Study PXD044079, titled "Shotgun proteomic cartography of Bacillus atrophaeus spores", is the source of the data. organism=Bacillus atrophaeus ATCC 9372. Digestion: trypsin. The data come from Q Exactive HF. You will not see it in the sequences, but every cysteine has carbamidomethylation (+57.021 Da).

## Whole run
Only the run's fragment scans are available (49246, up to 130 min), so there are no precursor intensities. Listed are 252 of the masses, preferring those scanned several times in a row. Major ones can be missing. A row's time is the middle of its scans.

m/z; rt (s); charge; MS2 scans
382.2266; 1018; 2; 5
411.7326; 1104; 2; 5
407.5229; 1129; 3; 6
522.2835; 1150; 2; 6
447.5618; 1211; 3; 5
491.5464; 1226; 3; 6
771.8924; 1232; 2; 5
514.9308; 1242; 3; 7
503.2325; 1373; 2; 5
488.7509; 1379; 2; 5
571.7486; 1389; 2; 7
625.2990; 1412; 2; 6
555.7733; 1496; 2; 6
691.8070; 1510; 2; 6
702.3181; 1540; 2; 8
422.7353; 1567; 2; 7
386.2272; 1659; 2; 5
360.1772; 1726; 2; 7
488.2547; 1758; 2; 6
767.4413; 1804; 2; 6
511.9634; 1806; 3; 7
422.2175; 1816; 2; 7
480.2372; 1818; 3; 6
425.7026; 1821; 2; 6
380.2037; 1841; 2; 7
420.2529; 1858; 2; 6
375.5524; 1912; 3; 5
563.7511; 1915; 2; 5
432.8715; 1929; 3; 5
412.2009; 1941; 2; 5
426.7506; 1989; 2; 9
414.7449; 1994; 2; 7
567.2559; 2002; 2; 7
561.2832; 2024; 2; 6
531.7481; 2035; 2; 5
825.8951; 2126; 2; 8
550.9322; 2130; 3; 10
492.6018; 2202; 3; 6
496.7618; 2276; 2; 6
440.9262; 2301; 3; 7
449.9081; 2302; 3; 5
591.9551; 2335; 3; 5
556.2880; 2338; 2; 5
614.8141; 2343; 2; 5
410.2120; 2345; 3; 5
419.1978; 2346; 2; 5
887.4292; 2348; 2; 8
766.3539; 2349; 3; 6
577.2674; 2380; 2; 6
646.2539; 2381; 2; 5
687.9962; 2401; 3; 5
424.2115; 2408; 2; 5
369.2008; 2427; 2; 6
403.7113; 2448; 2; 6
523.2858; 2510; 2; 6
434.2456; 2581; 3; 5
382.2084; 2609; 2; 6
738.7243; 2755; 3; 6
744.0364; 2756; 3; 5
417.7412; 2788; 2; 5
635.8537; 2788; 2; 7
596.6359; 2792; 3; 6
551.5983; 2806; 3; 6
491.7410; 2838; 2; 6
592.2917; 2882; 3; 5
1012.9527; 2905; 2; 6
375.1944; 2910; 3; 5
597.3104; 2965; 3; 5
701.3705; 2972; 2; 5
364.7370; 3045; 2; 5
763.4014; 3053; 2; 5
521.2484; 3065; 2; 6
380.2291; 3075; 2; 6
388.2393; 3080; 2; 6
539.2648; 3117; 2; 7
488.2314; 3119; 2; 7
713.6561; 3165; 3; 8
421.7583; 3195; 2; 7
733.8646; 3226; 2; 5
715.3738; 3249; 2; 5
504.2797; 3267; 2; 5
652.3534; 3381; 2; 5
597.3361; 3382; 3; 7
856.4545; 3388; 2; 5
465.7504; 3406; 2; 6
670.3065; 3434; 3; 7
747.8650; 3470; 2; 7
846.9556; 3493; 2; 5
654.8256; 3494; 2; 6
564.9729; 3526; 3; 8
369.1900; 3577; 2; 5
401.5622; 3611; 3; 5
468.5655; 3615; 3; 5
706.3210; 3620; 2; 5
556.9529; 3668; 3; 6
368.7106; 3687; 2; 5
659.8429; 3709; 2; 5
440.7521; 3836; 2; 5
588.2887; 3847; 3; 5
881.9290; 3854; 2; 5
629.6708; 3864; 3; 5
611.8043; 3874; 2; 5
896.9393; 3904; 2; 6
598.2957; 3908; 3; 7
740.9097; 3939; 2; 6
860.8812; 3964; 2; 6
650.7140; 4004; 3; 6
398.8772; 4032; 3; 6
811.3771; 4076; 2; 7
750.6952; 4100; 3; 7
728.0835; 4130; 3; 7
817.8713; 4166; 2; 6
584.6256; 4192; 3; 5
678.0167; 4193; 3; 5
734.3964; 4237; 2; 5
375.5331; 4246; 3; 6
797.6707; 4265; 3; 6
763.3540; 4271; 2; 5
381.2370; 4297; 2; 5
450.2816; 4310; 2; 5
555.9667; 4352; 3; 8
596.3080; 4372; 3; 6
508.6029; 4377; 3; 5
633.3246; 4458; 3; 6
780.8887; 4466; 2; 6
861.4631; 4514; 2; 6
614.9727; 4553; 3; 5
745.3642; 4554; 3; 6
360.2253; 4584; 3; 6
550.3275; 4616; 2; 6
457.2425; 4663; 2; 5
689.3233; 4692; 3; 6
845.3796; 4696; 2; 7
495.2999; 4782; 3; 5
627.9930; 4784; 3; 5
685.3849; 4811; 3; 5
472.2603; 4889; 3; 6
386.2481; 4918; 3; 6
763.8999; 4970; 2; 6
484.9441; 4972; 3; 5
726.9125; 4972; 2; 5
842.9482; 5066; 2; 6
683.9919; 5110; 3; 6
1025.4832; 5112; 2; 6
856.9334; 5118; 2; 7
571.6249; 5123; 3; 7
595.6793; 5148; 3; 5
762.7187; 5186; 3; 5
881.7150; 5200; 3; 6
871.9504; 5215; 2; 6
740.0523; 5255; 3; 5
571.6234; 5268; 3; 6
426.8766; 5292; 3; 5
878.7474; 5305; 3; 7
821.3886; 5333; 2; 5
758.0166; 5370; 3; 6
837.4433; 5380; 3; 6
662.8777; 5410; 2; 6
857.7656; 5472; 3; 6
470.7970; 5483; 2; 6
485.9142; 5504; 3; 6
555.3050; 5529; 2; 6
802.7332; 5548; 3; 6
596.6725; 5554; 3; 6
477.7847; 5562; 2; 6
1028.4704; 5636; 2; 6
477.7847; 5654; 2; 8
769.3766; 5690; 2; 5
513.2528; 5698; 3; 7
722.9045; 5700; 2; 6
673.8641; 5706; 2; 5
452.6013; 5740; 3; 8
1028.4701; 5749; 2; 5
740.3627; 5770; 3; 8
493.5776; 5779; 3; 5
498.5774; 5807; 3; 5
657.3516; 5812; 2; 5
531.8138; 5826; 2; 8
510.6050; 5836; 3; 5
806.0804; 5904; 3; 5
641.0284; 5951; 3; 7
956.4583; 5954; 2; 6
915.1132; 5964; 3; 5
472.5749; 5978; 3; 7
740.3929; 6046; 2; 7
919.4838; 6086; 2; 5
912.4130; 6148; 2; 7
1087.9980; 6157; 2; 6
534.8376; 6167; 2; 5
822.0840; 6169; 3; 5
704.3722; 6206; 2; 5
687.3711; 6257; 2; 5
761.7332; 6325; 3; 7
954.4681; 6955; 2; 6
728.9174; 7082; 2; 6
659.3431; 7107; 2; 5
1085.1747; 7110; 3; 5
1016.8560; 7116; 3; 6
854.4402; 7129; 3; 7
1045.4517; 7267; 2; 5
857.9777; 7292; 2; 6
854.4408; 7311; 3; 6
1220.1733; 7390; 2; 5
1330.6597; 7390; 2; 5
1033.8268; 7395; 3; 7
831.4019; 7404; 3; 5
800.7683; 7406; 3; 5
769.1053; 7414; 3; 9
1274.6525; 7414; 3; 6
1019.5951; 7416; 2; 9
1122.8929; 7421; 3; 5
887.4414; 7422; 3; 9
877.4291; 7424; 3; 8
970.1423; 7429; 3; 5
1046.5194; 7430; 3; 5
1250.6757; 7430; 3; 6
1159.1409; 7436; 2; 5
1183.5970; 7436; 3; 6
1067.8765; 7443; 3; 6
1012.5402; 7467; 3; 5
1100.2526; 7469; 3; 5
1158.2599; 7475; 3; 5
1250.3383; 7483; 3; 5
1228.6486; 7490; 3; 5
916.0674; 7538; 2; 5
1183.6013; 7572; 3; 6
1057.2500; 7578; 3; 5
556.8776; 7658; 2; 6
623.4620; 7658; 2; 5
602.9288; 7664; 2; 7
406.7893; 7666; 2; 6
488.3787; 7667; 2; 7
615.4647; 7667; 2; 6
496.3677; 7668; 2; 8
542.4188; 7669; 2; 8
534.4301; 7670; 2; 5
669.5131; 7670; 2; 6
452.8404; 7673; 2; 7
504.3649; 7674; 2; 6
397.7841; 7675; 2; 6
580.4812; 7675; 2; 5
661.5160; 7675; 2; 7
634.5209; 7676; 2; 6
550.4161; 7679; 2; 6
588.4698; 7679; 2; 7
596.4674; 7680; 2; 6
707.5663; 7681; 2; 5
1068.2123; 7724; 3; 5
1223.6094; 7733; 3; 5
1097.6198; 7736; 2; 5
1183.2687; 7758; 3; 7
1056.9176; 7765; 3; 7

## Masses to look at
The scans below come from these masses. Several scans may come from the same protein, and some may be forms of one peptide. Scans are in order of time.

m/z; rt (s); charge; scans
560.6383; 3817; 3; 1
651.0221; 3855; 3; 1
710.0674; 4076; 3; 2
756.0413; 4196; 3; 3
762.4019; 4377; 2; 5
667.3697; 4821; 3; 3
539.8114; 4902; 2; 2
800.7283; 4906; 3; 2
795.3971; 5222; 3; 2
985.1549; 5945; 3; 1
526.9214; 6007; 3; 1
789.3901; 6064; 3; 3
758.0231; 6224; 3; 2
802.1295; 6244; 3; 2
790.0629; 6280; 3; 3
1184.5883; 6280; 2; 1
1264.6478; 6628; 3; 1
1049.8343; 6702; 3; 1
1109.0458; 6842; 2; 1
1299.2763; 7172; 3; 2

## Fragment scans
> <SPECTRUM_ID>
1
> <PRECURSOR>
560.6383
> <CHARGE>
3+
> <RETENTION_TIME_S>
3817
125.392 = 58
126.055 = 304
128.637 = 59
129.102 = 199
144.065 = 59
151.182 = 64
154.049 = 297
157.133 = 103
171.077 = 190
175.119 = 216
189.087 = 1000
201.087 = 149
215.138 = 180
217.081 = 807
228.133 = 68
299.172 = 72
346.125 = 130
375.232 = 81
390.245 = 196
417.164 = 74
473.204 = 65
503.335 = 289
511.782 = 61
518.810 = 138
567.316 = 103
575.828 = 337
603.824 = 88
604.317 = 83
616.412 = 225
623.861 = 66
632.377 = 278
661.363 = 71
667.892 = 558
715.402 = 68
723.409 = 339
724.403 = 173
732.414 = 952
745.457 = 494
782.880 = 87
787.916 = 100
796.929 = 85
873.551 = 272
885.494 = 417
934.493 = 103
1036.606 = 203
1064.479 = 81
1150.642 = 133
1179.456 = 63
Ranking:
  SEEALNYKEILSKR (confidence 99%)
From: Pyruvate kinase (BATR1942_12375, A0ABM5M011)
Identified fragments: {"175.119": "y1", "390.245": "y3", "503.335": "y4", "616.412": "y5", "745.457": "y6", "873.551": "y7", "1036.606": "y8", "518.810": "y8²⁺", "1150.642": "y9", "575.828": "y9²⁺", "632.377": "y10²⁺", "667.892": "y11²⁺", "732.414": "y12²⁺", "796.929": "y13²⁺", "217.081": "b2", "346.125": "b3", "417.164": "b4", "1064.479": "b9", "567.316": "y9-NH3²⁺", "623.861": "y10-NH3²⁺", "723.409": "y12-H2O²⁺", "787.916": "y13-H2O²⁺", "189.087": "a2", "201.087": "EA internal", "228.133": "LN internal", "299.172": "ALN internal"}

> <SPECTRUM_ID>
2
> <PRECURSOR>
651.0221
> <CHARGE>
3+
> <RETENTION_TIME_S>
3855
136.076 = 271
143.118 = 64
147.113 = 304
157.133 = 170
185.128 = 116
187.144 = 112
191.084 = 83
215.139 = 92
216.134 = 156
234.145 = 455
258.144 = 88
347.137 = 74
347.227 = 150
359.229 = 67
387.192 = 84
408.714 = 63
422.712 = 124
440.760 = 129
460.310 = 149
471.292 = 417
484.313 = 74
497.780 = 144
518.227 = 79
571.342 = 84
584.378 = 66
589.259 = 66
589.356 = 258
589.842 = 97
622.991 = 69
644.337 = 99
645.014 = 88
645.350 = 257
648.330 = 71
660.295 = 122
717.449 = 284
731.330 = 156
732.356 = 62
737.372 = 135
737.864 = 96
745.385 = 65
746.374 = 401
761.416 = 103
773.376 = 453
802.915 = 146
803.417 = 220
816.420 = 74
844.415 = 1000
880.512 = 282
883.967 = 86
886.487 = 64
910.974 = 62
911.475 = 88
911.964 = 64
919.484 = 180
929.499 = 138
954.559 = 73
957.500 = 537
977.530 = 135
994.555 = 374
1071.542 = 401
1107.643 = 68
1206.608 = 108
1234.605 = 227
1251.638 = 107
Ranking:
  IASRSEEALNYKEILSK (confidence 99%)
From: Pyruvate kinase (BATR1942_12375, A0ABM5M011)
Identified fragments: {"147.113": "y1", "234.145": "y2", "347.227": "y3", "460.310": "y4", "589.356": "y5", "717.449": "y6", "359.229": "y6²⁺", "880.512": "y7", "440.760": "y7²⁺", "994.555": "y8", "497.780": "y8²⁺", "1107.643": "y9", "589.842": "y10²⁺", "883.967": "y15²⁺", "919.484": "y16²⁺", "185.128": "b2", "644.337": "b6", "773.376": "b7", "387.192": "b7²⁺", "844.415": "b8", "422.712": "b8²⁺", "957.500": "b9", "1071.542": "b10", "1234.605": "b11", "746.374": "b13²⁺", "802.915": "b14²⁺", "216.134": "y2-H2O", "571.342": "y5-H2O", "977.530": "y8-NH3", "910.974": "y16-NH3²⁺", "737.372": "b13-H2O²⁺", "737.864": "b13-NH3²⁺", "157.133": "a2", "745.385": "a7", "816.420": "a8", "929.499": "a9", "1206.608": "a11", "645.014": "p-H2O³⁺", "645.350": "p-NH3³⁺", "258.144": "KE internal", "484.313": "KEIL internal", "136.076": "immonium Y", "803.417": "b14²⁺+i", "911.475": "y16-NH3²⁺+i"}
Probable co-eluting peptide: M[Oxidation]AQELQIPVQK (2+, m/z 650.85): b3 347.137, y4 471.292, y5 584.378, y8 954.559

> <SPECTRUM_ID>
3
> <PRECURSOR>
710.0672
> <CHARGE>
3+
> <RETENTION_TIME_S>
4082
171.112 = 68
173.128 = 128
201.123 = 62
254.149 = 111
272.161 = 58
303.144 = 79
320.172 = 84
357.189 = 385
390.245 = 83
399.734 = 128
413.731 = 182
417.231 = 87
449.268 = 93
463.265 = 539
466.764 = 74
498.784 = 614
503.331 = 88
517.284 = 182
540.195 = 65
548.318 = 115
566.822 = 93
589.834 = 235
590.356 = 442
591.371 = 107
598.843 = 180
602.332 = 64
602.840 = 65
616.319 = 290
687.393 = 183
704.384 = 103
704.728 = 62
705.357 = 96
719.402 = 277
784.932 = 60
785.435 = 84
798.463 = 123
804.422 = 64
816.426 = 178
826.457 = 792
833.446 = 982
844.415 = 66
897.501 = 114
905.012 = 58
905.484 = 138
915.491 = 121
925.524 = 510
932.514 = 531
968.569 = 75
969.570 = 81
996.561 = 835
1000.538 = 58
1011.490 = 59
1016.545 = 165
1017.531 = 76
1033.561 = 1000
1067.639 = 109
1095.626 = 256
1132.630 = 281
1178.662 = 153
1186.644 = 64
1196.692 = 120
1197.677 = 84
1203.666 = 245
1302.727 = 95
Ranking:
  YRPQAPIVAVTVNESISRK (confidence 99%)
From: Pyruvate kinase (BATR1942_12375, A0ABM5M011)
Identified fragments: {"390.245": "y3", "503.331": "y4", "590.356": "y5", "719.402": "y6", "833.446": "y7", "932.514": "y8", "466.764": "y8²⁺", "1033.561": "y9", "517.284": "y9²⁺", "1132.630": "y10", "566.822": "y10²⁺", "1203.666": "y11", "602.332": "y11²⁺", "1302.727": "y12", "905.012": "y17²⁺", "320.172": "b2", "616.319": "b5", "357.189": "b6²⁺", "826.457": "b7", "413.731": "b7²⁺", "925.524": "b8", "463.265": "b8²⁺", "996.561": "b9", "498.784": "b9²⁺", "1095.626": "b10", "548.318": "b10²⁺", "598.843": "b11²⁺", "816.426": "y7-NH3", "915.491": "y8-NH3", "1186.644": "y11-NH3", "303.144": "b2-NH3", "1178.662": "b11-H2O", "589.834": "b11-H2O²⁺", "804.422": "b15-H2O²⁺", "798.463": "a7", "968.569": "a9", "1067.639": "a10", "704.384": "p-NH3³⁺", "171.112": "VA internal", "173.128": "VT-CO internal", "201.123": "VT internal", "254.149": "AVT-H2O internal", "272.161": "AVT internal", "969.570": "a9+i"}

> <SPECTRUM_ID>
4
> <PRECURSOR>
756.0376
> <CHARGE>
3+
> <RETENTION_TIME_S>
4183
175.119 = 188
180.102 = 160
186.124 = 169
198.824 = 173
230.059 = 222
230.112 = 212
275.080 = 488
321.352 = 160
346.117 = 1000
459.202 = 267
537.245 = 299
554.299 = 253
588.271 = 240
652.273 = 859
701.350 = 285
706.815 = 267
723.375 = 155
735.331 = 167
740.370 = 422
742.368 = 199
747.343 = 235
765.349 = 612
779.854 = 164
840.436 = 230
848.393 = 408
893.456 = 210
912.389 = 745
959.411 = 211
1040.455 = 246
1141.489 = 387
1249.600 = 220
Ranking:
  CNALGKPVITATQM[Oxidation]LDSM[Oxidation]QR (confidence 99%)
From: Pyruvate kinase (BATR1942_12375, A0ABM5M011)
Identified fragments: {"175.119": "y1", "537.245": "y4", "652.273": "y5", "765.349": "y6", "912.389": "y7", "1040.455": "y8", "1141.489": "y9", "275.080": "b2", "346.117": "b3", "459.202": "b4", "840.436": "b8", "588.271": "y5-CH4SO", "747.343": "y6-H2O", "848.393": "y7-CH4SO", "554.299": "b11-H2O²⁺", "742.368": "b14-H2O²⁺", "186.124": "GK internal", "230.112": "TQ internal"}

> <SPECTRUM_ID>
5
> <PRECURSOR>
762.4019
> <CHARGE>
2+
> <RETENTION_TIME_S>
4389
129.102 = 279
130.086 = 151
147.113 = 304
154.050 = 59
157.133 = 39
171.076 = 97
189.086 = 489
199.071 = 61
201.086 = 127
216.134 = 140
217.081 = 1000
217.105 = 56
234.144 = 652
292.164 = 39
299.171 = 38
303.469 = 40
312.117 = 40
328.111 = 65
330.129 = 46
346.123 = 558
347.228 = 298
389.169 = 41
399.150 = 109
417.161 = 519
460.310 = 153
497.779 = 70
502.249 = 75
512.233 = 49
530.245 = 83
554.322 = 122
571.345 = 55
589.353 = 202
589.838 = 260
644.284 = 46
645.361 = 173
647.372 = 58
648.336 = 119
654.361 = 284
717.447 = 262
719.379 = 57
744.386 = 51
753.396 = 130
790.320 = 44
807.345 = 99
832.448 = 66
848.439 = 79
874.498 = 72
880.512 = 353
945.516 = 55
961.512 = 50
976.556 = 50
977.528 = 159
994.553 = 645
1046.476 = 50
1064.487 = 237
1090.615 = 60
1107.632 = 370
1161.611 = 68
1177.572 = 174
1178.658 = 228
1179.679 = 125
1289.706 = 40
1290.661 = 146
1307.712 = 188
Against scan 1, this peptide measures about 156.10 Da lighter. Recurring here: scan 1's b2, b3, b4 and b9. Moved by the same mass: scan 1's y3 to 234.144 (y2 here), y4 to 347.228 (y3 here), y5 to 460.310 (y4 here), y6 to 589.353 (y5 here), y7 to 717.447 (y6 here).
Ranking:
  SEEALNYKEILSK (confidence 99%)
From: Pyruvate kinase (BATR1942_12375, A0ABM5M011)
Identified fragments: {"147.113": "y1", "234.144": "y2", "347.228": "y3", "460.310": "y4", "589.353": "y5", "717.447": "y6", "880.512": "y7", "994.553": "y8", "497.779": "y8²⁺", "1107.632": "y9", "554.322": "y9²⁺", "1178.658": "y10", "589.838": "y10²⁺", "1307.712": "y11", "654.361": "y11²⁺", "217.081": "b2", "346.123": "b3", "417.161": "b4", "530.245": "b5", "644.284": "b6", "807.345": "b7", "1064.487": "b9", "1177.572": "b10", "1290.661": "b11", "129.102": "y1-H2O", "130.086": "y1-NH3", "216.134": "y2-H2O", "571.345": "y5-H2O", "976.556": "y8-H2O", "977.528": "y8-NH3", "1090.615": "y9-NH3", "1289.706": "y11-H2O", "645.361": "y11-H2O²⁺", "199.071": "b2-H2O", "328.111": "b3-H2O", "399.150": "b4-H2O", "512.233": "b5-H2O", "790.320": "b7-NH3", "1046.476": "b9-H2O", "189.086": "a2", "502.249": "a5", "753.396": "p-H2O²⁺", "201.086": "EA internal", "292.164": "YK internal", "299.171": "ALN internal", "312.117": "EEA-H2O internal", "330.129": "EEA internal"}

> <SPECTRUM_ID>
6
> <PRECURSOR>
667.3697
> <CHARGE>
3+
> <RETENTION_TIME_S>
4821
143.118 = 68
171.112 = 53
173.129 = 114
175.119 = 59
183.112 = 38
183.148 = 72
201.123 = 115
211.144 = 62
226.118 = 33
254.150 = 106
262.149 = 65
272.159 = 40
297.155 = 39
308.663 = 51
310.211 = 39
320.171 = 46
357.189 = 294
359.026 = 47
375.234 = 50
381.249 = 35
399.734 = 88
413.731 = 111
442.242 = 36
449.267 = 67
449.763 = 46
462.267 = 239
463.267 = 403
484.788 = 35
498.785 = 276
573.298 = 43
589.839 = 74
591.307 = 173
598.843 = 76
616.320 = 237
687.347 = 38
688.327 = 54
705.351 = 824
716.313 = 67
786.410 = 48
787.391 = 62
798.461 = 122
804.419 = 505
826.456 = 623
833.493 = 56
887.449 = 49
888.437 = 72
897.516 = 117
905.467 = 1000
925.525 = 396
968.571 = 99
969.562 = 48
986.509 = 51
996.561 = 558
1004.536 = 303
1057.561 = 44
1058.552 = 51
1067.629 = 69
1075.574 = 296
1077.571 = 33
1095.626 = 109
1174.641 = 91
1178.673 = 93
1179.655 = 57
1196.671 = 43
Relative to scan 3, this peptide measures about 128.09 Da lighter. The peaks in common include that scan's b7, b7²⁺, b8, b8²⁺, b9, b9²⁺, b10 and b11²⁺. Moved by the same mass: that scan's y3 to 262.149 (y2 here), y4 to 375.234 (y3 here), y5 to 462.267 (y4 here), y6 to 591.307 (y5 here), y7 to 705.351 (y6 here).
Ranking:
  YRPQAPIVAVTVNESISR (confidence 99%)
From: Pyruvate kinase (BATR1942_12375, A0ABM5M011)
Identified fragments: {"175.119": "y1", "262.149": "y2", "375.234": "y3", "462.267": "y4", "591.307": "y5", "705.351": "y6", "804.419": "y7", "905.467": "y8", "1004.536": "y9", "1075.574": "y10", "1174.641": "y11", "320.171": "b2", "616.320": "b5", "308.663": "b5²⁺", "357.189": "b6²⁺", "826.456": "b7", "413.731": "b7²⁺", "925.525": "b8", "463.267": "b8²⁺", "996.561": "b9", "498.785": "b9²⁺", "1095.626": "b10", "1196.671": "b11", "598.843": "b11²⁺", "573.298": "y5-H2O", "687.347": "y6-H2O", "688.327": "y6-NH3", "786.410": "y7-H2O", "787.391": "y7-NH3", "887.449": "y8-H2O", "888.437": "y8-NH3", "1057.561": "y10-H2O", "1058.552": "y10-NH3", "1178.673": "b11-H2O", "1179.655": "b11-NH3", "589.839": "b11-H2O²⁺", "798.461": "a7", "968.571": "a9", "1067.629": "a10", "143.118": "VA-CO internal", "171.112": "VA internal", "173.129": "VT-CO internal", "183.112": "VT-H2O internal", "183.148": "PI-CO internal", "201.123": "VT internal", "211.144": "PI internal", "226.118": "PQ internal", "254.150": "AVT-H2O internal", "272.159": "AVT internal", "297.155": "PQA internal", "310.211": "PIV internal", "381.249": "APIV internal"}

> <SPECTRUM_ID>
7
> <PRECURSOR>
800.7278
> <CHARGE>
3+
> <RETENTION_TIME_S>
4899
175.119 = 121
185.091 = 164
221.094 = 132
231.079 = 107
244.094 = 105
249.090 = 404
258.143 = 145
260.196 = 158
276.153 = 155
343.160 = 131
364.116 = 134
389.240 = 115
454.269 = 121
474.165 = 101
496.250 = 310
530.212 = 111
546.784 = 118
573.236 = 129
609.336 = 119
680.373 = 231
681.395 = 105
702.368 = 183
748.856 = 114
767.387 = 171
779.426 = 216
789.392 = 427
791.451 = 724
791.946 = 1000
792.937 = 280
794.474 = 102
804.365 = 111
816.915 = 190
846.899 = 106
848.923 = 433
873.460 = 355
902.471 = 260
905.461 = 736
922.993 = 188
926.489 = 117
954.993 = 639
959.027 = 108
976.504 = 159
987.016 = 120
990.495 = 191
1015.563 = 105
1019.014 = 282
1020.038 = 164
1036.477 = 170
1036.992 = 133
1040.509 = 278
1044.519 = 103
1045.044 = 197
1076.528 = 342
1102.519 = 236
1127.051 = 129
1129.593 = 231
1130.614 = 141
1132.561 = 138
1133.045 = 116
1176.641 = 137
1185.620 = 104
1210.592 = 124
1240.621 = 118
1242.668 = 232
Ranking:
  M[Oxidation]TDGAVLVTTSTDRDM[Oxidation]ITALEK (confidence 90%)
From: Pyruvate kinase (BATR1942_12375, A0ABM5M011)
Identified fragments: {"276.153": "y2", "389.240": "y3", "546.784": "y9²⁺", "748.856": "y13²⁺", "848.923": "y15²⁺", "905.461": "y16²⁺", "954.993": "y17²⁺", "990.495": "y18²⁺", "1019.014": "y19²⁺", "1076.528": "y20²⁺", "1127.051": "y21²⁺", "249.090": "b2", "364.116": "b3", "258.143": "y2-H2O", "816.915": "y15-CH4SO²⁺", "873.460": "y16-CH4SO²⁺", "922.993": "y17-CH4SO²⁺", "185.091": "b2-CH4SO", "231.079": "b2-H2O", "474.165": "b5-H2O", "573.236": "b6-H2O", "221.094": "a2", "343.160": "DGAV internal"}

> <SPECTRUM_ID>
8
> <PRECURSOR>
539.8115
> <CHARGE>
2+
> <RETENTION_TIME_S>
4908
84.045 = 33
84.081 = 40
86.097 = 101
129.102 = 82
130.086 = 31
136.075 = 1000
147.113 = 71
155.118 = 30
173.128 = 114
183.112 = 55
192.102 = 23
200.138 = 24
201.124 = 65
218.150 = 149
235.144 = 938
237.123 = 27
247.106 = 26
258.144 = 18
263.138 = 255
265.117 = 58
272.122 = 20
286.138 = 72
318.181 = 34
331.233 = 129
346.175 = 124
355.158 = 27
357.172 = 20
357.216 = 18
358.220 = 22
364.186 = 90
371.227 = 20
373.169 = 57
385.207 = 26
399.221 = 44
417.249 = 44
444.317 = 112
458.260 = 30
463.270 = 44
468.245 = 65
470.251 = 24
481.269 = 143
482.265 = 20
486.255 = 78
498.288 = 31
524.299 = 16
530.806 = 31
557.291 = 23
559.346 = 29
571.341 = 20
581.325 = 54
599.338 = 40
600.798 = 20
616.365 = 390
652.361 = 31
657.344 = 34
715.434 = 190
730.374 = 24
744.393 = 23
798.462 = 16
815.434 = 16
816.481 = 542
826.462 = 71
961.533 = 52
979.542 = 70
Ranking:
  VYTVGDIIAK (confidence 99%)
From: Pyruvate kinase (BATR1942_12375, A0ABM5M011)
Identified fragments: {"147.113": "y1", "218.150": "y2", "331.233": "y3", "444.317": "y4", "559.346": "y5", "616.365": "y6", "715.434": "y7", "358.220": "y7²⁺", "816.481": "y8", "979.542": "y9", "263.138": "b2", "364.186": "b3", "129.102": "y1-H2O", "130.086": "y1-NH3", "200.138": "y2-H2O", "201.124": "y2-NH3", "599.338": "y6-NH3", "961.533": "y9-H2O", "481.269": "y9-H2O²⁺", "346.175": "b3-H2O", "730.374": "b7-H2O", "235.144": "a2", "530.806": "p-H2O²⁺", "237.123": "YT-CO internal", "247.106": "YT-H2O internal", "258.144": "TVG internal", "265.117": "YT internal", "272.122": "VGD internal", "286.138": "GDI internal", "373.169": "TVGD internal", "385.207": "VGDI internal", "399.221": "GDII internal", "84.081": "immonium K-NH3", "86.097": "immonium L/I", "136.075": "immonium Y"}

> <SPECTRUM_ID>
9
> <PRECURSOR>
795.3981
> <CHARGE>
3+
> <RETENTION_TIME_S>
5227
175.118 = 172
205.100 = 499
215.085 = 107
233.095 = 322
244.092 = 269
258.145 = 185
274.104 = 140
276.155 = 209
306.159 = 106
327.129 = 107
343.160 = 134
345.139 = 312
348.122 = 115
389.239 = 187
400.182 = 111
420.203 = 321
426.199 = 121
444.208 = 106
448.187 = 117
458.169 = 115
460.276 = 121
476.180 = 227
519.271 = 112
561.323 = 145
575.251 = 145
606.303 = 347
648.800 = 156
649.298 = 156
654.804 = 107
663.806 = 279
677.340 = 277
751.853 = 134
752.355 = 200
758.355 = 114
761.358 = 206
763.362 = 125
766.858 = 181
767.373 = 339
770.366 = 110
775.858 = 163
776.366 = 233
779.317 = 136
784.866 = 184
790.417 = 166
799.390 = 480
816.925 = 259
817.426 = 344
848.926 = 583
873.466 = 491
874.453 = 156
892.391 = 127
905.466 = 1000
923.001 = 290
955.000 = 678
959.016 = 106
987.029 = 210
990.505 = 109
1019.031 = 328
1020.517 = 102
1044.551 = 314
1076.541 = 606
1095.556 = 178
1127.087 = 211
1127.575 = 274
Relative to scan 7, this peptide measures about 15.99 Da lighter. The peaks in common include scan 7's y2, y3, y15²⁺, y16²⁺, y17²⁺ and y19²⁺. Shifted by that mass: scan 7's b2 to 233.095, b3 to 348.122.
Ranking:
  MTDGAVLVTTSTDRDM[Oxidation]ITALEK (confidence 98%)
From: Pyruvate kinase (BATR1942_12375, A0ABM5M011)
Identified fragments: {"276.155": "y2", "389.239": "y3", "460.276": "y4", "561.323": "y5", "799.390": "y14²⁺", "848.926": "y15²⁺", "905.466": "y16²⁺", "955.000": "y17²⁺", "1019.031": "y19²⁺", "233.095": "b2", "348.122": "b3", "476.180": "b5", "575.251": "b6", "258.145": "y2-H2O", "816.925": "y15-CH4SO²⁺", "873.466": "y16-CH4SO²⁺", "923.001": "y17-CH4SO²⁺", "987.029": "y19-CH4SO²⁺", "215.085": "b2-H2O", "458.169": "b5-H2O", "205.100": "a2", "448.187": "a5", "244.092": "DGA internal", "274.104": "TDG internal", "343.160": "DGAV internal", "345.139": "TDGA internal", "817.426": "y15-CH4SO²⁺+i"}

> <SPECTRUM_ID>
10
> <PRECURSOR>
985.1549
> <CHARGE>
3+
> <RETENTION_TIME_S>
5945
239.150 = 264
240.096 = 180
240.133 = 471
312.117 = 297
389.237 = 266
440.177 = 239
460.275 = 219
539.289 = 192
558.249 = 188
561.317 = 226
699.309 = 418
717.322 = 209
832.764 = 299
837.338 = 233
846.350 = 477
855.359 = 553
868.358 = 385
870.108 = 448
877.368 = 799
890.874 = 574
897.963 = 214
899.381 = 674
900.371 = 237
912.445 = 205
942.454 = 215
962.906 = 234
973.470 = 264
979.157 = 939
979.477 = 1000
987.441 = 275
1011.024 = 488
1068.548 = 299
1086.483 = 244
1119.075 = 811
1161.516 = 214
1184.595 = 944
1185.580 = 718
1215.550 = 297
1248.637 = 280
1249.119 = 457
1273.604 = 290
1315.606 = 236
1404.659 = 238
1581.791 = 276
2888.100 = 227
Against scan 9, the neutral mass is about 569.27 Da heavier. The peaks in common include that scan's y3, y4 and y5.
Ranking:
  EAEQKMTDGAVLVTTSTDRDMITALEK (confidence 90%)
From: Pyruvate kinase (BATR1942_12375, A0ABM5M011)
Identified fragments: {"389.237": "y3", "460.275": "y4", "561.317": "y5", "1581.791": "y14", "1011.024": "y19²⁺", "1068.548": "y20²⁺", "1119.075": "y21²⁺", "1184.595": "y22²⁺", "1248.637": "y23²⁺", "717.322": "b6", "1273.604": "b12", "312.117": "b3-H2O", "440.177": "b4-H2O", "699.309": "b6-H2O", "979.157": "p-H2O³⁺", "979.477": "p-NH3³⁺"}

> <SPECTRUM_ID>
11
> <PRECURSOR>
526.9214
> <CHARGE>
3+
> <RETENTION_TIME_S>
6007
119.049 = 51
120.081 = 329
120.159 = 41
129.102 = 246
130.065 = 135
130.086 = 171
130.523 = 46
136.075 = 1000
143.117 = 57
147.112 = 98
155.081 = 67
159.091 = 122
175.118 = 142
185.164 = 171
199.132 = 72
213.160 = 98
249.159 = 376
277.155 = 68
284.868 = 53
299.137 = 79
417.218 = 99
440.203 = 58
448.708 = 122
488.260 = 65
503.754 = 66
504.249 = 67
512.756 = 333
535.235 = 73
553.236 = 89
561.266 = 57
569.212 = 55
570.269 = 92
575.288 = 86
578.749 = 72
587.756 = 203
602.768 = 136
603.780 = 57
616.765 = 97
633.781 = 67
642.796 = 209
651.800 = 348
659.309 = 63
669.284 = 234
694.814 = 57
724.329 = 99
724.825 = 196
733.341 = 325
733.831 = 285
Ranking: no peptide assigned

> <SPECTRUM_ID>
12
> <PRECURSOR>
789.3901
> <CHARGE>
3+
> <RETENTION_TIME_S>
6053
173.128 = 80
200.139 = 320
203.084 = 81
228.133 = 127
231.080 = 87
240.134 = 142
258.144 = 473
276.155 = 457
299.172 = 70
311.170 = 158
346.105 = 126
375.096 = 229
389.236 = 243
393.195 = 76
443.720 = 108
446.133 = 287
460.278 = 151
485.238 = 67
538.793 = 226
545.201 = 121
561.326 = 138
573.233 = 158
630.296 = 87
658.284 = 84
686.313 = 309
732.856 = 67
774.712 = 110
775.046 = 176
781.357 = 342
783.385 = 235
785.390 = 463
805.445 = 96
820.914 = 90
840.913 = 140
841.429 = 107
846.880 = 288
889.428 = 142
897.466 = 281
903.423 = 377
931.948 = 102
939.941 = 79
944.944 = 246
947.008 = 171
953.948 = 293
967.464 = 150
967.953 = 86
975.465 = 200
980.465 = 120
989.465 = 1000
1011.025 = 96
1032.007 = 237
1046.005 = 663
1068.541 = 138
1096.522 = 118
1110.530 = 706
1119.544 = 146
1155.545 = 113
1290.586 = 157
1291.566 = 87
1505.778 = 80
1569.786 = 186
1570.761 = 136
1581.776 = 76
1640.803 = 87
Against scan 9, this peptide measures about 18.02 Da lighter. The peaks in common include that scan's y2, y3, y4 and y5.
Ranking:
  M[Oxidation]T[Dehydrated]DGAVLVTTSTDRDMITALEK (confidence 85%)
From: Pyruvate kinase (BATR1942_12375, A0ABM5M011)
Identified fragments: {"276.155": "y2", "389.236": "y3", "460.278": "y4", "561.326": "y5", "805.445": "y7", "538.793": "y9²⁺", "1581.776": "y14", "840.913": "y15²⁺", "897.466": "y16²⁺", "947.008": "y17²⁺", "1011.025": "y19²⁺", "1068.541": "y20²⁺", "231.080": "b2", "346.105": "b3", "573.233": "b6", "686.313": "b7", "785.390": "b8", "1290.586": "b13", "781.357": "b15²⁺", "846.880": "b16²⁺", "903.423": "b17²⁺", "953.948": "b18²⁺", "989.465": "b19²⁺", "1046.005": "b20²⁺", "1110.530": "b21²⁺", "258.144": "y2-H2O", "944.944": "b18-H2O²⁺", "980.465": "b19-H2O²⁺", "203.084": "a2", "783.385": "p-H2O³⁺", "228.133": "GAV internal"}

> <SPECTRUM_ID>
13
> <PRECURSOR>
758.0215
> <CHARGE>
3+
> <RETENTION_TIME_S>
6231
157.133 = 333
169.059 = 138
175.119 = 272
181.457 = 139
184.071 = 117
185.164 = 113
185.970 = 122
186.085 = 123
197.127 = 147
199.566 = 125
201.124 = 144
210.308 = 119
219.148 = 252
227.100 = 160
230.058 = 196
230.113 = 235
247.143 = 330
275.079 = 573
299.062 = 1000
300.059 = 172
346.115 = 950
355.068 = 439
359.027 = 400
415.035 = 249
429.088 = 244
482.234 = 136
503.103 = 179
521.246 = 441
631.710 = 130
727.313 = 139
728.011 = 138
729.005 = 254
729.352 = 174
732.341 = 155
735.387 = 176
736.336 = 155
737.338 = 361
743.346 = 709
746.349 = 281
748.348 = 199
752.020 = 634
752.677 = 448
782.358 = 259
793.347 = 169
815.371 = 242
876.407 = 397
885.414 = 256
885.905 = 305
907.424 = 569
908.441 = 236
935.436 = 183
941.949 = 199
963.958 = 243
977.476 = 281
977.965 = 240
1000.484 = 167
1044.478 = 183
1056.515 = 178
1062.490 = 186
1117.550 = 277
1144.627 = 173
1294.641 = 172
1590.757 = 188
Ranking:
  CNALGKPVITATQMLDSMQR + a calcium ion in place of two protons (+37.947 Da) (site open) (confidence 40%)
From: Pyruvate kinase (BATR1942_12375, A0ABM5M011), if the peptide is right
Identified fragments: {"175.119": "y1", "521.246": "y4", "907.424": "y16²⁺", "963.958": "y17²⁺", "1056.515": "y19²⁺", "275.079": "b2", "346.115": "b3", "876.407": "b16²⁺", "752.020": "p-H2O³⁺"}

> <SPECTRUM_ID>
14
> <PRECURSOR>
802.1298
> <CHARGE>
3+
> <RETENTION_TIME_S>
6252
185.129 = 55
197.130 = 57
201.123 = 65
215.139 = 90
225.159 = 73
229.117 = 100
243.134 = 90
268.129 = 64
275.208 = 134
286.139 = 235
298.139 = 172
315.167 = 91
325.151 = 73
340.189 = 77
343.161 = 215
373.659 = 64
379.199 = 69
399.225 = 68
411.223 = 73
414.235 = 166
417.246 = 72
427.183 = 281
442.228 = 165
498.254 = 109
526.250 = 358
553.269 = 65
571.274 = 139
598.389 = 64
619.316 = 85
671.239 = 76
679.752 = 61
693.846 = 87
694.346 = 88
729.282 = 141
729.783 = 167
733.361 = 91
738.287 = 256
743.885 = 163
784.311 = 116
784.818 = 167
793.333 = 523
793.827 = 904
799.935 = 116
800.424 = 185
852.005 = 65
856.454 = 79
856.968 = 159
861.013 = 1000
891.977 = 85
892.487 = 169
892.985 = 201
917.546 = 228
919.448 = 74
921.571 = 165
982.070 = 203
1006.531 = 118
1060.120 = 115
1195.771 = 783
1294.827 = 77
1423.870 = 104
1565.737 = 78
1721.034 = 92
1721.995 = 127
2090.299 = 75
Ranking:
  GDLGVEIPAEEVPLVQKELIKK (confidence 90%)
From: Pyruvate kinase (BATR1942_12375, A0ABM5M011)
Identified fragments: {"275.208": "y2", "1195.771": "y10", "598.389": "y10²⁺", "1294.827": "y11", "1423.870": "y12", "1721.034": "y15", "861.013": "y15²⁺", "917.546": "y16²⁺", "982.070": "y17²⁺", "1060.120": "y19²⁺", "286.139": "b3", "343.161": "b4", "442.228": "b5", "571.274": "b6", "852.005": "y15-H2O²⁺", "268.129": "b3-H2O", "325.151": "b4-H2O", "553.269": "b6-H2O", "315.167": "a4", "414.235": "a5", "298.139": "PAE internal", "399.225": "LGVE internal", "411.223": "EIPA internal", "427.183": "PAEE internal", "526.250": "PAEEV internal"}

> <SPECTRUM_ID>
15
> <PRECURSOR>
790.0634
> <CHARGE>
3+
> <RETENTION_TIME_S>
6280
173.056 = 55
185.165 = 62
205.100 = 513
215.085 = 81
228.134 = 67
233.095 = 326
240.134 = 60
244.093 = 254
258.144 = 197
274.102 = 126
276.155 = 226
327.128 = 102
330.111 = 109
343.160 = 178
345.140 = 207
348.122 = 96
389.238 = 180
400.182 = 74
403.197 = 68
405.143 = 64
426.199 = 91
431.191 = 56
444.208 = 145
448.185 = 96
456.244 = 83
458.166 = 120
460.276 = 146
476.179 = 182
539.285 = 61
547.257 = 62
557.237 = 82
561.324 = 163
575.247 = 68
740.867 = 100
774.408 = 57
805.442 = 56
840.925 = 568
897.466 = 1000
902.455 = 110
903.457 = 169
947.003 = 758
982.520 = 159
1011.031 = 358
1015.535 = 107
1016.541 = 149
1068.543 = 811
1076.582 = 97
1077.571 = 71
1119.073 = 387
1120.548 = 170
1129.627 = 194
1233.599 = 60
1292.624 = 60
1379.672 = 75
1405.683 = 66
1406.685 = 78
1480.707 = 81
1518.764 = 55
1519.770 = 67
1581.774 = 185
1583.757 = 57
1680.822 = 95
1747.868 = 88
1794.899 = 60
Against scan 9, the neutral mass is about 16.00 Da lighter. Shared peaks include scan 9's b2, b3, b5, b6, y2, y3, y4 and y5. Moved by the same mass, divided by the ion's charge: scan 9's y15²⁺ to 840.925, y16²⁺ to 897.466, y17²⁺ to 947.003, y19²⁺ to 1011.031.
Ranking:
  MTDGAVLVTTSTDRDMITALEK (confidence 99%)
From: Pyruvate kinase (BATR1942_12375, A0ABM5M011)
Identified fragments: {"276.155": "y2", "389.238": "y3", "460.276": "y4", "561.324": "y5", "805.442": "y7", "1076.582": "y9", "1379.672": "y12", "740.867": "y13²⁺", "1581.774": "y14", "840.925": "y15²⁺", "897.466": "y16²⁺", "947.003": "y17²⁺", "982.520": "y18²⁺", "1011.031": "y19²⁺", "1068.543": "y20²⁺", "1119.073": "y21²⁺", "233.095": "b2", "348.122": "b3", "405.143": "b4", "476.179": "b5", "575.247": "b6", "258.144": "y2-H2O", "902.455": "y8-H2O", "215.085": "b2-H2O", "330.111": "b3-H2O", "458.166": "b5-H2O", "557.237": "b6-H2O", "205.100": "a2", "448.185": "a5", "547.257": "a6", "173.056": "DG internal", "228.134": "GAV internal", "244.093": "DGA internal", "274.102": "TDG internal", "343.160": "DGAV internal", "345.140": "TDGA internal"}

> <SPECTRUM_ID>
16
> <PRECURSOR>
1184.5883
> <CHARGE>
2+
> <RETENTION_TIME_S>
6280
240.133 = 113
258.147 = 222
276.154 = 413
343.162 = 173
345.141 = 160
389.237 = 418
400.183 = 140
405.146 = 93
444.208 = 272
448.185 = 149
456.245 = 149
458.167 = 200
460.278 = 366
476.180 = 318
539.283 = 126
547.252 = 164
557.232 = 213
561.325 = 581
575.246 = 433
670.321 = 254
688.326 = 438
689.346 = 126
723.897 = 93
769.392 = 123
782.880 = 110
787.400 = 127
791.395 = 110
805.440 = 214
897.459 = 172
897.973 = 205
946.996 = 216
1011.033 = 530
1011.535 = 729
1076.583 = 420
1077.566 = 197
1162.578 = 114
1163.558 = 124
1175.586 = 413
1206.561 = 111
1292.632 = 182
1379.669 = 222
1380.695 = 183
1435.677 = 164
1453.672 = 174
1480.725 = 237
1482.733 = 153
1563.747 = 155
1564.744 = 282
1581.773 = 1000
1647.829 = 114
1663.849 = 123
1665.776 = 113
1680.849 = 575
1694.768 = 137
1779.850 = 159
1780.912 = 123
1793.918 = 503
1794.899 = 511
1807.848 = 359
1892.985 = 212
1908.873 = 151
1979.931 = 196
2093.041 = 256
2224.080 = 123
Same neutral mass as scan 15, at another charge and at about the same time. The peaks in common include scan 15's y5, y7, y9, y12, y14, y16²⁺, y17²⁺ and y19²⁺.
Ranking:
  MTDGAVLVTTSTDRDMITALEK (confidence 99%)
From: Pyruvate kinase (BATR1942_12375, A0ABM5M011)
Identified fragments: {"276.154": "y2", "389.237": "y3", "460.278": "y4", "561.325": "y5", "805.440": "y7", "1076.583": "y9", "1292.632": "y11", "1379.669": "y12", "1480.725": "y13", "1581.773": "y14", "791.395": "y14²⁺", "1680.849": "y15", "1793.918": "y16", "897.459": "y16²⁺", "1892.985": "y17", "946.996": "y17²⁺", "1011.033": "y19²⁺", "405.146": "b4", "476.180": "b5", "575.246": "b6", "688.326": "b7", "787.400": "b8", "1563.747": "b15", "1694.768": "b16", "1807.848": "b17", "1908.873": "b18", "1979.931": "b19", "2093.041": "b20", "258.147": "y2-H2O", "1564.744": "y14-NH3", "782.880": "y14-NH3²⁺", "1663.849": "y15-NH3", "458.167": "b5-H2O", "557.232": "b6-H2O", "670.321": "b7-H2O", "769.392": "b8-H2O", "448.185": "a5", "547.252": "a6", "1779.850": "a17", "1175.586": "p-H2O²⁺", "343.162": "DGAV internal", "345.141": "TDGA internal", "1011.535": "y19²⁺+i"}

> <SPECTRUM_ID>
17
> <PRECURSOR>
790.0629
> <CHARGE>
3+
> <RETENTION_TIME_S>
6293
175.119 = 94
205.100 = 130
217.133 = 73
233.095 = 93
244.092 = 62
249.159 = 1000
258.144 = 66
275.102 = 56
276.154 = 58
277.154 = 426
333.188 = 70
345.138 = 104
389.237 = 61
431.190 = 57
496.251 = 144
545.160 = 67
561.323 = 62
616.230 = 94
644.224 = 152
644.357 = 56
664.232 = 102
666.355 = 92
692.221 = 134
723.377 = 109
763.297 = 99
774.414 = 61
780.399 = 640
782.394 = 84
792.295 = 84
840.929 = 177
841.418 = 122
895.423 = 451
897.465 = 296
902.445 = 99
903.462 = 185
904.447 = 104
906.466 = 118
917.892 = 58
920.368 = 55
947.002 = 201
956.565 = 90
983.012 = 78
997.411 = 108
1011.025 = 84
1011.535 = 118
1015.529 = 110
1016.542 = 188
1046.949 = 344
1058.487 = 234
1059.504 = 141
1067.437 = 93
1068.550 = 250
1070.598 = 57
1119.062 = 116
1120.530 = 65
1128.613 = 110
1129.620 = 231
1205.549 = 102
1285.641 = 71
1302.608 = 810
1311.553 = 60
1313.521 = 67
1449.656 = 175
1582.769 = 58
Same precursor as scan 15 and at about the same time. Shared peaks include scan 15's y3, y5, y15²⁺, y16²⁺, y17²⁺, y19²⁺, y20²⁺ and y21²⁺.
Ranking:
  MTDGAVLVTTSTDRDMITALEK (confidence 90%)
From: Pyruvate kinase (BATR1942_12375, A0ABM5M011)
Identified fragments: {"276.154": "y2", "389.237": "y3", "561.323": "y5", "840.929": "y15²⁺", "897.465": "y16²⁺", "947.002": "y17²⁺", "1011.025": "y19²⁺", "1068.550": "y20²⁺", "1119.062": "y21²⁺", "233.095": "b2", "904.447": "b17²⁺", "258.144": "y2-H2O", "903.462": "y8-NH3", "782.394": "y14-H2O²⁺", "895.423": "b17-H2O²⁺", "205.100": "a2", "244.092": "DGA internal", "345.138": "TDGA internal", "1011.535": "y19²⁺+i"}
Probable co-eluting peptide: YIVCCSHFPFYDGGGLYSAR (3+, m/z 790.35): y1 175.119, b2 277.154, y3 333.188, y4 496.251, y6 666.355, y7 723.377, y8 780.399, b7 920.368, y10 1058.487, b8 1067.437, y11 1205.549, y12 1302.608

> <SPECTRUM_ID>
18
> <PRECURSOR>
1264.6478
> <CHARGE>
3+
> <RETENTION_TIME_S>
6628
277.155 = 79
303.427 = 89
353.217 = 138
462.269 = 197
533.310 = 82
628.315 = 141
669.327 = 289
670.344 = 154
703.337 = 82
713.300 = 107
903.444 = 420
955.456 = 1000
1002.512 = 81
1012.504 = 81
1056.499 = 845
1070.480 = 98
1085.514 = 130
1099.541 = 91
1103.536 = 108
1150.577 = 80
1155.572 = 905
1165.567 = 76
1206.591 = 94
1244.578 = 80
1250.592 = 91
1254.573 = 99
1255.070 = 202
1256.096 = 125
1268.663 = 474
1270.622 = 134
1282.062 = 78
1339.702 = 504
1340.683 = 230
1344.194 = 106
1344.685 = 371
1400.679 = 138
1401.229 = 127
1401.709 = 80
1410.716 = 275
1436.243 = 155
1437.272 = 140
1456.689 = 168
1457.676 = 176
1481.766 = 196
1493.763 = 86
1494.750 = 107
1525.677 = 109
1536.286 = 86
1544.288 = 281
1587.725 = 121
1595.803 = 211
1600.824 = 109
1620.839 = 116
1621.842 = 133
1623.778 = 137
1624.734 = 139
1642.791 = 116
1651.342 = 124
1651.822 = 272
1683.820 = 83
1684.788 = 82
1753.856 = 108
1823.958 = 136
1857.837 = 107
Ranking:
  GQVGM[Oxidation]TITDAIGQSVAHTAINLNAAAIVTPTESGHTAR via the M+2 peak (confidence 90%)
From: Pyruvate kinase (BATR1942_12375, A0ABM5M011)
Identified fragments: {"628.315": "y6", "955.456": "y9", "1056.499": "y10", "1155.572": "y11", "1268.663": "y12", "1339.702": "y13", "670.344": "y13²⁺", "1410.716": "y14", "1481.766": "y15", "1595.803": "y16", "1344.194": "y27²⁺", "1436.243": "y29²⁺", "1493.763": "y30²⁺", "1544.288": "y31²⁺", "1600.824": "y32²⁺", "1651.342": "y33²⁺", "703.337": "b7", "1103.536": "b11", "903.444": "y18-NH3²⁺", "1085.514": "b11-H2O", "1270.622": "b13-H2O", "1456.689": "b15-H2O", "1457.676": "b15-NH3", "1344.685": "y27²⁺+i"}

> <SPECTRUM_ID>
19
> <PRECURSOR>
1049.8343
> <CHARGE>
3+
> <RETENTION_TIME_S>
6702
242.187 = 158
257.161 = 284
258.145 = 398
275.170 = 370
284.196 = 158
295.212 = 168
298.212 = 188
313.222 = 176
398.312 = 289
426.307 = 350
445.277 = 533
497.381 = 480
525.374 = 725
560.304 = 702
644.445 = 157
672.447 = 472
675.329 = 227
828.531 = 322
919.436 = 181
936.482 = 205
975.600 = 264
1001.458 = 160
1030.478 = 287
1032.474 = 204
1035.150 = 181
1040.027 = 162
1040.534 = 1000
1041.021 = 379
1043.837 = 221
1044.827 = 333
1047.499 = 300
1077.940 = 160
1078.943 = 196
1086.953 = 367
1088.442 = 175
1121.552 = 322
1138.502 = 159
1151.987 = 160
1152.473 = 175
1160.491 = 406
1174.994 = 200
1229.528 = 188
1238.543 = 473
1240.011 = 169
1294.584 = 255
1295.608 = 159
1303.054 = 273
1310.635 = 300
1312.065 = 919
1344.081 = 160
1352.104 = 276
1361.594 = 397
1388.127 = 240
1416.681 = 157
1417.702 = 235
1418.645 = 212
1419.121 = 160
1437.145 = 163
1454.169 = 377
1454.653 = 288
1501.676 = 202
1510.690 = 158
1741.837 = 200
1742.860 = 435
Ranking:
  KLALVFGVFPESGQNATSTDQMLDDAVQK and a calcium ion in place of two protons (+37.947 Da), position not fixed by the fragments (confidence 40%)
From: Pyruvate kinase (BATR1942_12375, A0ABM5M011), if the peptide is right
Identified fragments: {"275.170": "y2", "445.277": "y4", "560.304": "y5", "675.329": "y6", "1047.499": "y9", "1086.953": "y20²⁺", "1160.491": "y21²⁺", "1238.543": "y23²⁺", "1312.065": "y24²⁺", "1361.594": "y25²⁺", "242.187": "b2", "313.222": "b3", "426.307": "b4", "525.374": "b5", "672.447": "b6", "828.531": "b8", "975.600": "b9", "1294.584": "b24²⁺", "1352.104": "b25²⁺", "1437.145": "b27²⁺", "257.161": "y2-H2O", "258.145": "y2-NH3", "1030.478": "y9-NH3", "1077.940": "y20-H2O²⁺", "1151.987": "y21-NH3²⁺", "1229.528": "y23-H2O²⁺", "1303.054": "y24-H2O²⁺", "1501.676": "y28-NH3²⁺", "295.212": "b3-H2O", "398.312": "a4", "497.381": "a5", "644.445": "a6", "1043.837": "p-H2O³⁺", "284.196": "ALV internal", "298.212": "LAL internal"}

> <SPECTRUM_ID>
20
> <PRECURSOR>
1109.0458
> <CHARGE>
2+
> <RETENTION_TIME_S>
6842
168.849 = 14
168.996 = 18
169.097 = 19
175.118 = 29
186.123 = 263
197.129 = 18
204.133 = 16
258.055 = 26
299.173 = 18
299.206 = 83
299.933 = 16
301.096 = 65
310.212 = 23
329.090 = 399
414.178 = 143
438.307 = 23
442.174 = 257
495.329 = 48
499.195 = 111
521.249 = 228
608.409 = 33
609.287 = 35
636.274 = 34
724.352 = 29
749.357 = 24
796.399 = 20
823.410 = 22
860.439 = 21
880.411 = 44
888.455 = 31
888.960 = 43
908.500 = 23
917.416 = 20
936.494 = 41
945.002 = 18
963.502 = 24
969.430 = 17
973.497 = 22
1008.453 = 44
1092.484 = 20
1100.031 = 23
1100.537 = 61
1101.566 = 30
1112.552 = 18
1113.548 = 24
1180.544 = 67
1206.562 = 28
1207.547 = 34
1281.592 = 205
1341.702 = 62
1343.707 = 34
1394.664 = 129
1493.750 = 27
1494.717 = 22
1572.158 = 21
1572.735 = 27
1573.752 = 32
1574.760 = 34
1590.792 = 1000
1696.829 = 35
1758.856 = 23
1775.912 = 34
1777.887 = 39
Ranking:
  CN[Ammonia-loss]ALGKPVITATQMLDSMQR (confidence 75%)
From: Pyruvate kinase (BATR1942_12375, A0ABM5M011), if the peptide is right
Identified fragments: {"175.118": "y1", "521.249": "y4", "636.274": "y5", "749.357": "y6", "880.411": "y7", "1008.453": "y8", "1180.544": "y10", "1281.592": "y11", "1394.664": "y12", "1493.750": "y13", "1590.792": "y14", "1775.912": "y16", "888.455": "y16²⁺", "945.002": "y17²⁺", "258.055": "b2", "329.090": "b3", "442.174": "b4", "499.195": "b5", "724.352": "b7", "823.410": "b8", "936.494": "b9", "1696.829": "b16", "1092.484": "y9-NH3", "1573.752": "y14-NH3", "609.287": "b6-H2O", "301.096": "a3", "414.178": "a4", "908.500": "a9", "1100.031": "p-H2O²⁺", "1100.537": "p-NH3²⁺", "186.123": "GK internal", "197.129": "PV internal", "299.206": "LGK internal", "310.212": "PVI internal", "438.307": "KPVI internal", "888.960": "y16²⁺+i", "1574.760": "y14-NH3+i"}

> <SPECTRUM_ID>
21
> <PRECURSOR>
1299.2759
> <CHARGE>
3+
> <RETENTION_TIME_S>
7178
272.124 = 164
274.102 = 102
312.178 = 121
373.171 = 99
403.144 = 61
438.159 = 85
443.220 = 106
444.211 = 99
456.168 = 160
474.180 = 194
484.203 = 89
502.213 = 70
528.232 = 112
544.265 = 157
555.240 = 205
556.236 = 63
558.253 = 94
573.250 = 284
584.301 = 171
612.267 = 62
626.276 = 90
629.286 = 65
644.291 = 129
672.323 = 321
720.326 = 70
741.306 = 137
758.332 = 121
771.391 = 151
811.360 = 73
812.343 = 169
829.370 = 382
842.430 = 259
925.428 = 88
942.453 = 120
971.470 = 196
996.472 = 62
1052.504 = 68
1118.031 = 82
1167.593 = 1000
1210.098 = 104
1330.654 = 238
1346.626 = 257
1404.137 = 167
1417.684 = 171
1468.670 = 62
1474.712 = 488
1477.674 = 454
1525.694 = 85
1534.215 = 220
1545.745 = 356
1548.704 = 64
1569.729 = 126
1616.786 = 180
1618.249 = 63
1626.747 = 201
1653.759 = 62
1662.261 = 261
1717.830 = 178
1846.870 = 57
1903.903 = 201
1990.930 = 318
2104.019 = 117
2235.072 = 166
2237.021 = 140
Ranking:
  AEASDVANAIFDGTDAIMLSGETAAGSYPVEAVQTMHR (confidence 99%)
From: Pyruvate kinase (BATR1942_12375, A0ABM5M011)
Identified fragments: {"312.178": "y2", "443.220": "y3", "544.265": "y4", "672.323": "y5", "771.391": "y6", "842.430": "y7", "971.470": "y8", "1167.593": "y10", "584.301": "y10²⁺", "1330.654": "y11", "1417.684": "y12", "1474.712": "y13", "1545.745": "y14", "1616.786": "y15", "1717.830": "y16", "1846.870": "y17", "1903.903": "y18", "1990.930": "y19", "2104.019": "y20", "1052.504": "y20²⁺", "2235.072": "y21", "1118.031": "y21²⁺", "1210.098": "y23²⁺", "1346.626": "y26²⁺", "1404.137": "y27²⁺", "1477.674": "y28²⁺", "1534.215": "y29²⁺", "1569.729": "y30²⁺", "1626.747": "y31²⁺", "272.124": "b3", "474.180": "b5", "573.250": "b6", "644.291": "b7", "758.332": "b8", "829.370": "b9", "942.453": "b10", "1468.670": "y28-H2O²⁺", "1525.694": "y29-NH3²⁺", "1618.249": "y31-NH3²⁺", "1653.759": "y32-NH3²⁺", "456.168": "b5-H2O", "555.240": "b6-H2O", "626.276": "b7-H2O", "741.306": "b8-NH3", "811.360": "b9-H2O", "812.343": "b9-NH3", "925.428": "b10-NH3", "274.102": "ASD internal", "373.171": "ASDV internal", "403.144": "EASD internal"}

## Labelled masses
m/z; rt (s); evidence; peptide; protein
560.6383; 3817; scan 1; SEEALNYKEILSKR; Pyruvate kinase (A0ABM5M011)
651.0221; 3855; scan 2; IASRSEEALNYKEILSK; Pyruvate kinase (A0ABM5M011)
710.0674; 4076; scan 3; YRPQAPIVAVTVNESISRK; Pyruvate kinase (A0ABM5M011)
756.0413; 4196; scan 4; CNALGKPVITATQM[Oxidation]LDSM[Oxidation]QR; Pyruvate kinase (A0ABM5M011)
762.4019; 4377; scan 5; SEEALNYKEILSK; Pyruvate kinase (A0ABM5M011)
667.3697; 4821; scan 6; YRPQAPIVAVTVNESISR; Pyruvate kinase (A0ABM5M011)
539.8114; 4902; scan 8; VYTVGDIIAK; Pyruvate kinase (A0ABM5M011)
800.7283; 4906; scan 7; M[Oxidation]TDGAVLVTTSTDRDM[Oxidation]ITALEK; Pyruvate kinase (A0ABM5M011)
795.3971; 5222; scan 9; MTDGAVLVTTSTDRDM[Oxidation]ITALEK; Pyruvate kinase (A0ABM5M011)
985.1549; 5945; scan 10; EAEQKMTDGAVLVTTSTDRDMITALEK; Pyruvate kinase (A0ABM5M011)
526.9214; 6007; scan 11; unlabelled; -
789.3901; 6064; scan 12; M[Oxidation]T[Dehydrated]DGAVLVTTSTDRDMITALEK; Pyruvate kinase (A0ABM5M011)
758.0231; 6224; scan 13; CNALGKPVITATQMLDSMQR plus a calcium ion in place of two protons (+37.947 Da), site not determined (only a guess); Pyruvate kinase (A0ABM5M011), if the peptide is right
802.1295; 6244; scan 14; GDLGVEIPAEEVPLVQKELIKK; Pyruvate kinase (A0ABM5M011)
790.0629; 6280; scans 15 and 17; MTDGAVLVTTSTDRDMITALEK; Pyruvate kinase (A0ABM5M011)
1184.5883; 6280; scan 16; MTDGAVLVTTSTDRDMITALEK; Pyruvate kinase (A0ABM5M011)
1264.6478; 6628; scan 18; GQVGM[Oxidation]TITDAIGQSVAHTAINLNAAAIVTPTESGHTAR via the M+2 peak; Pyruvate kinase (A0ABM5M011)
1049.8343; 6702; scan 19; KLALVFGVFPESGQNATSTDQMLDDAVQK plus a calcium ion in place of two protons (+37.947 Da), site not determined (only a guess); Pyruvate kinase (A0ABM5M011), if the peptide is right
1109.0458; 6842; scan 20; CN[Ammonia-loss]ALGKPVITATQMLDSMQR (uncertain); Pyruvate kinase (A0ABM5M011), if the peptide is right
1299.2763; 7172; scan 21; AEASDVANAIFDGTDAIMLSGETAAGSYPVEAVQTMHR; Pyruvate kinase (A0ABM5M011)

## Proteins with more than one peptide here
- Scans 1, 2, 3, 4, 5, 6, 7, 8, 9, 10, 12, 14, 15, 16, 17, 18 and 21: 12 peptides of Pyruvate kinase (BATR1942_12375, A0ABM5M011). These scans cover residues 245-286, 293-348, 350-387, 392-410, 469-478 and 499-525 of its 585 residues. Scans 13, 19 and 20 may belong here too.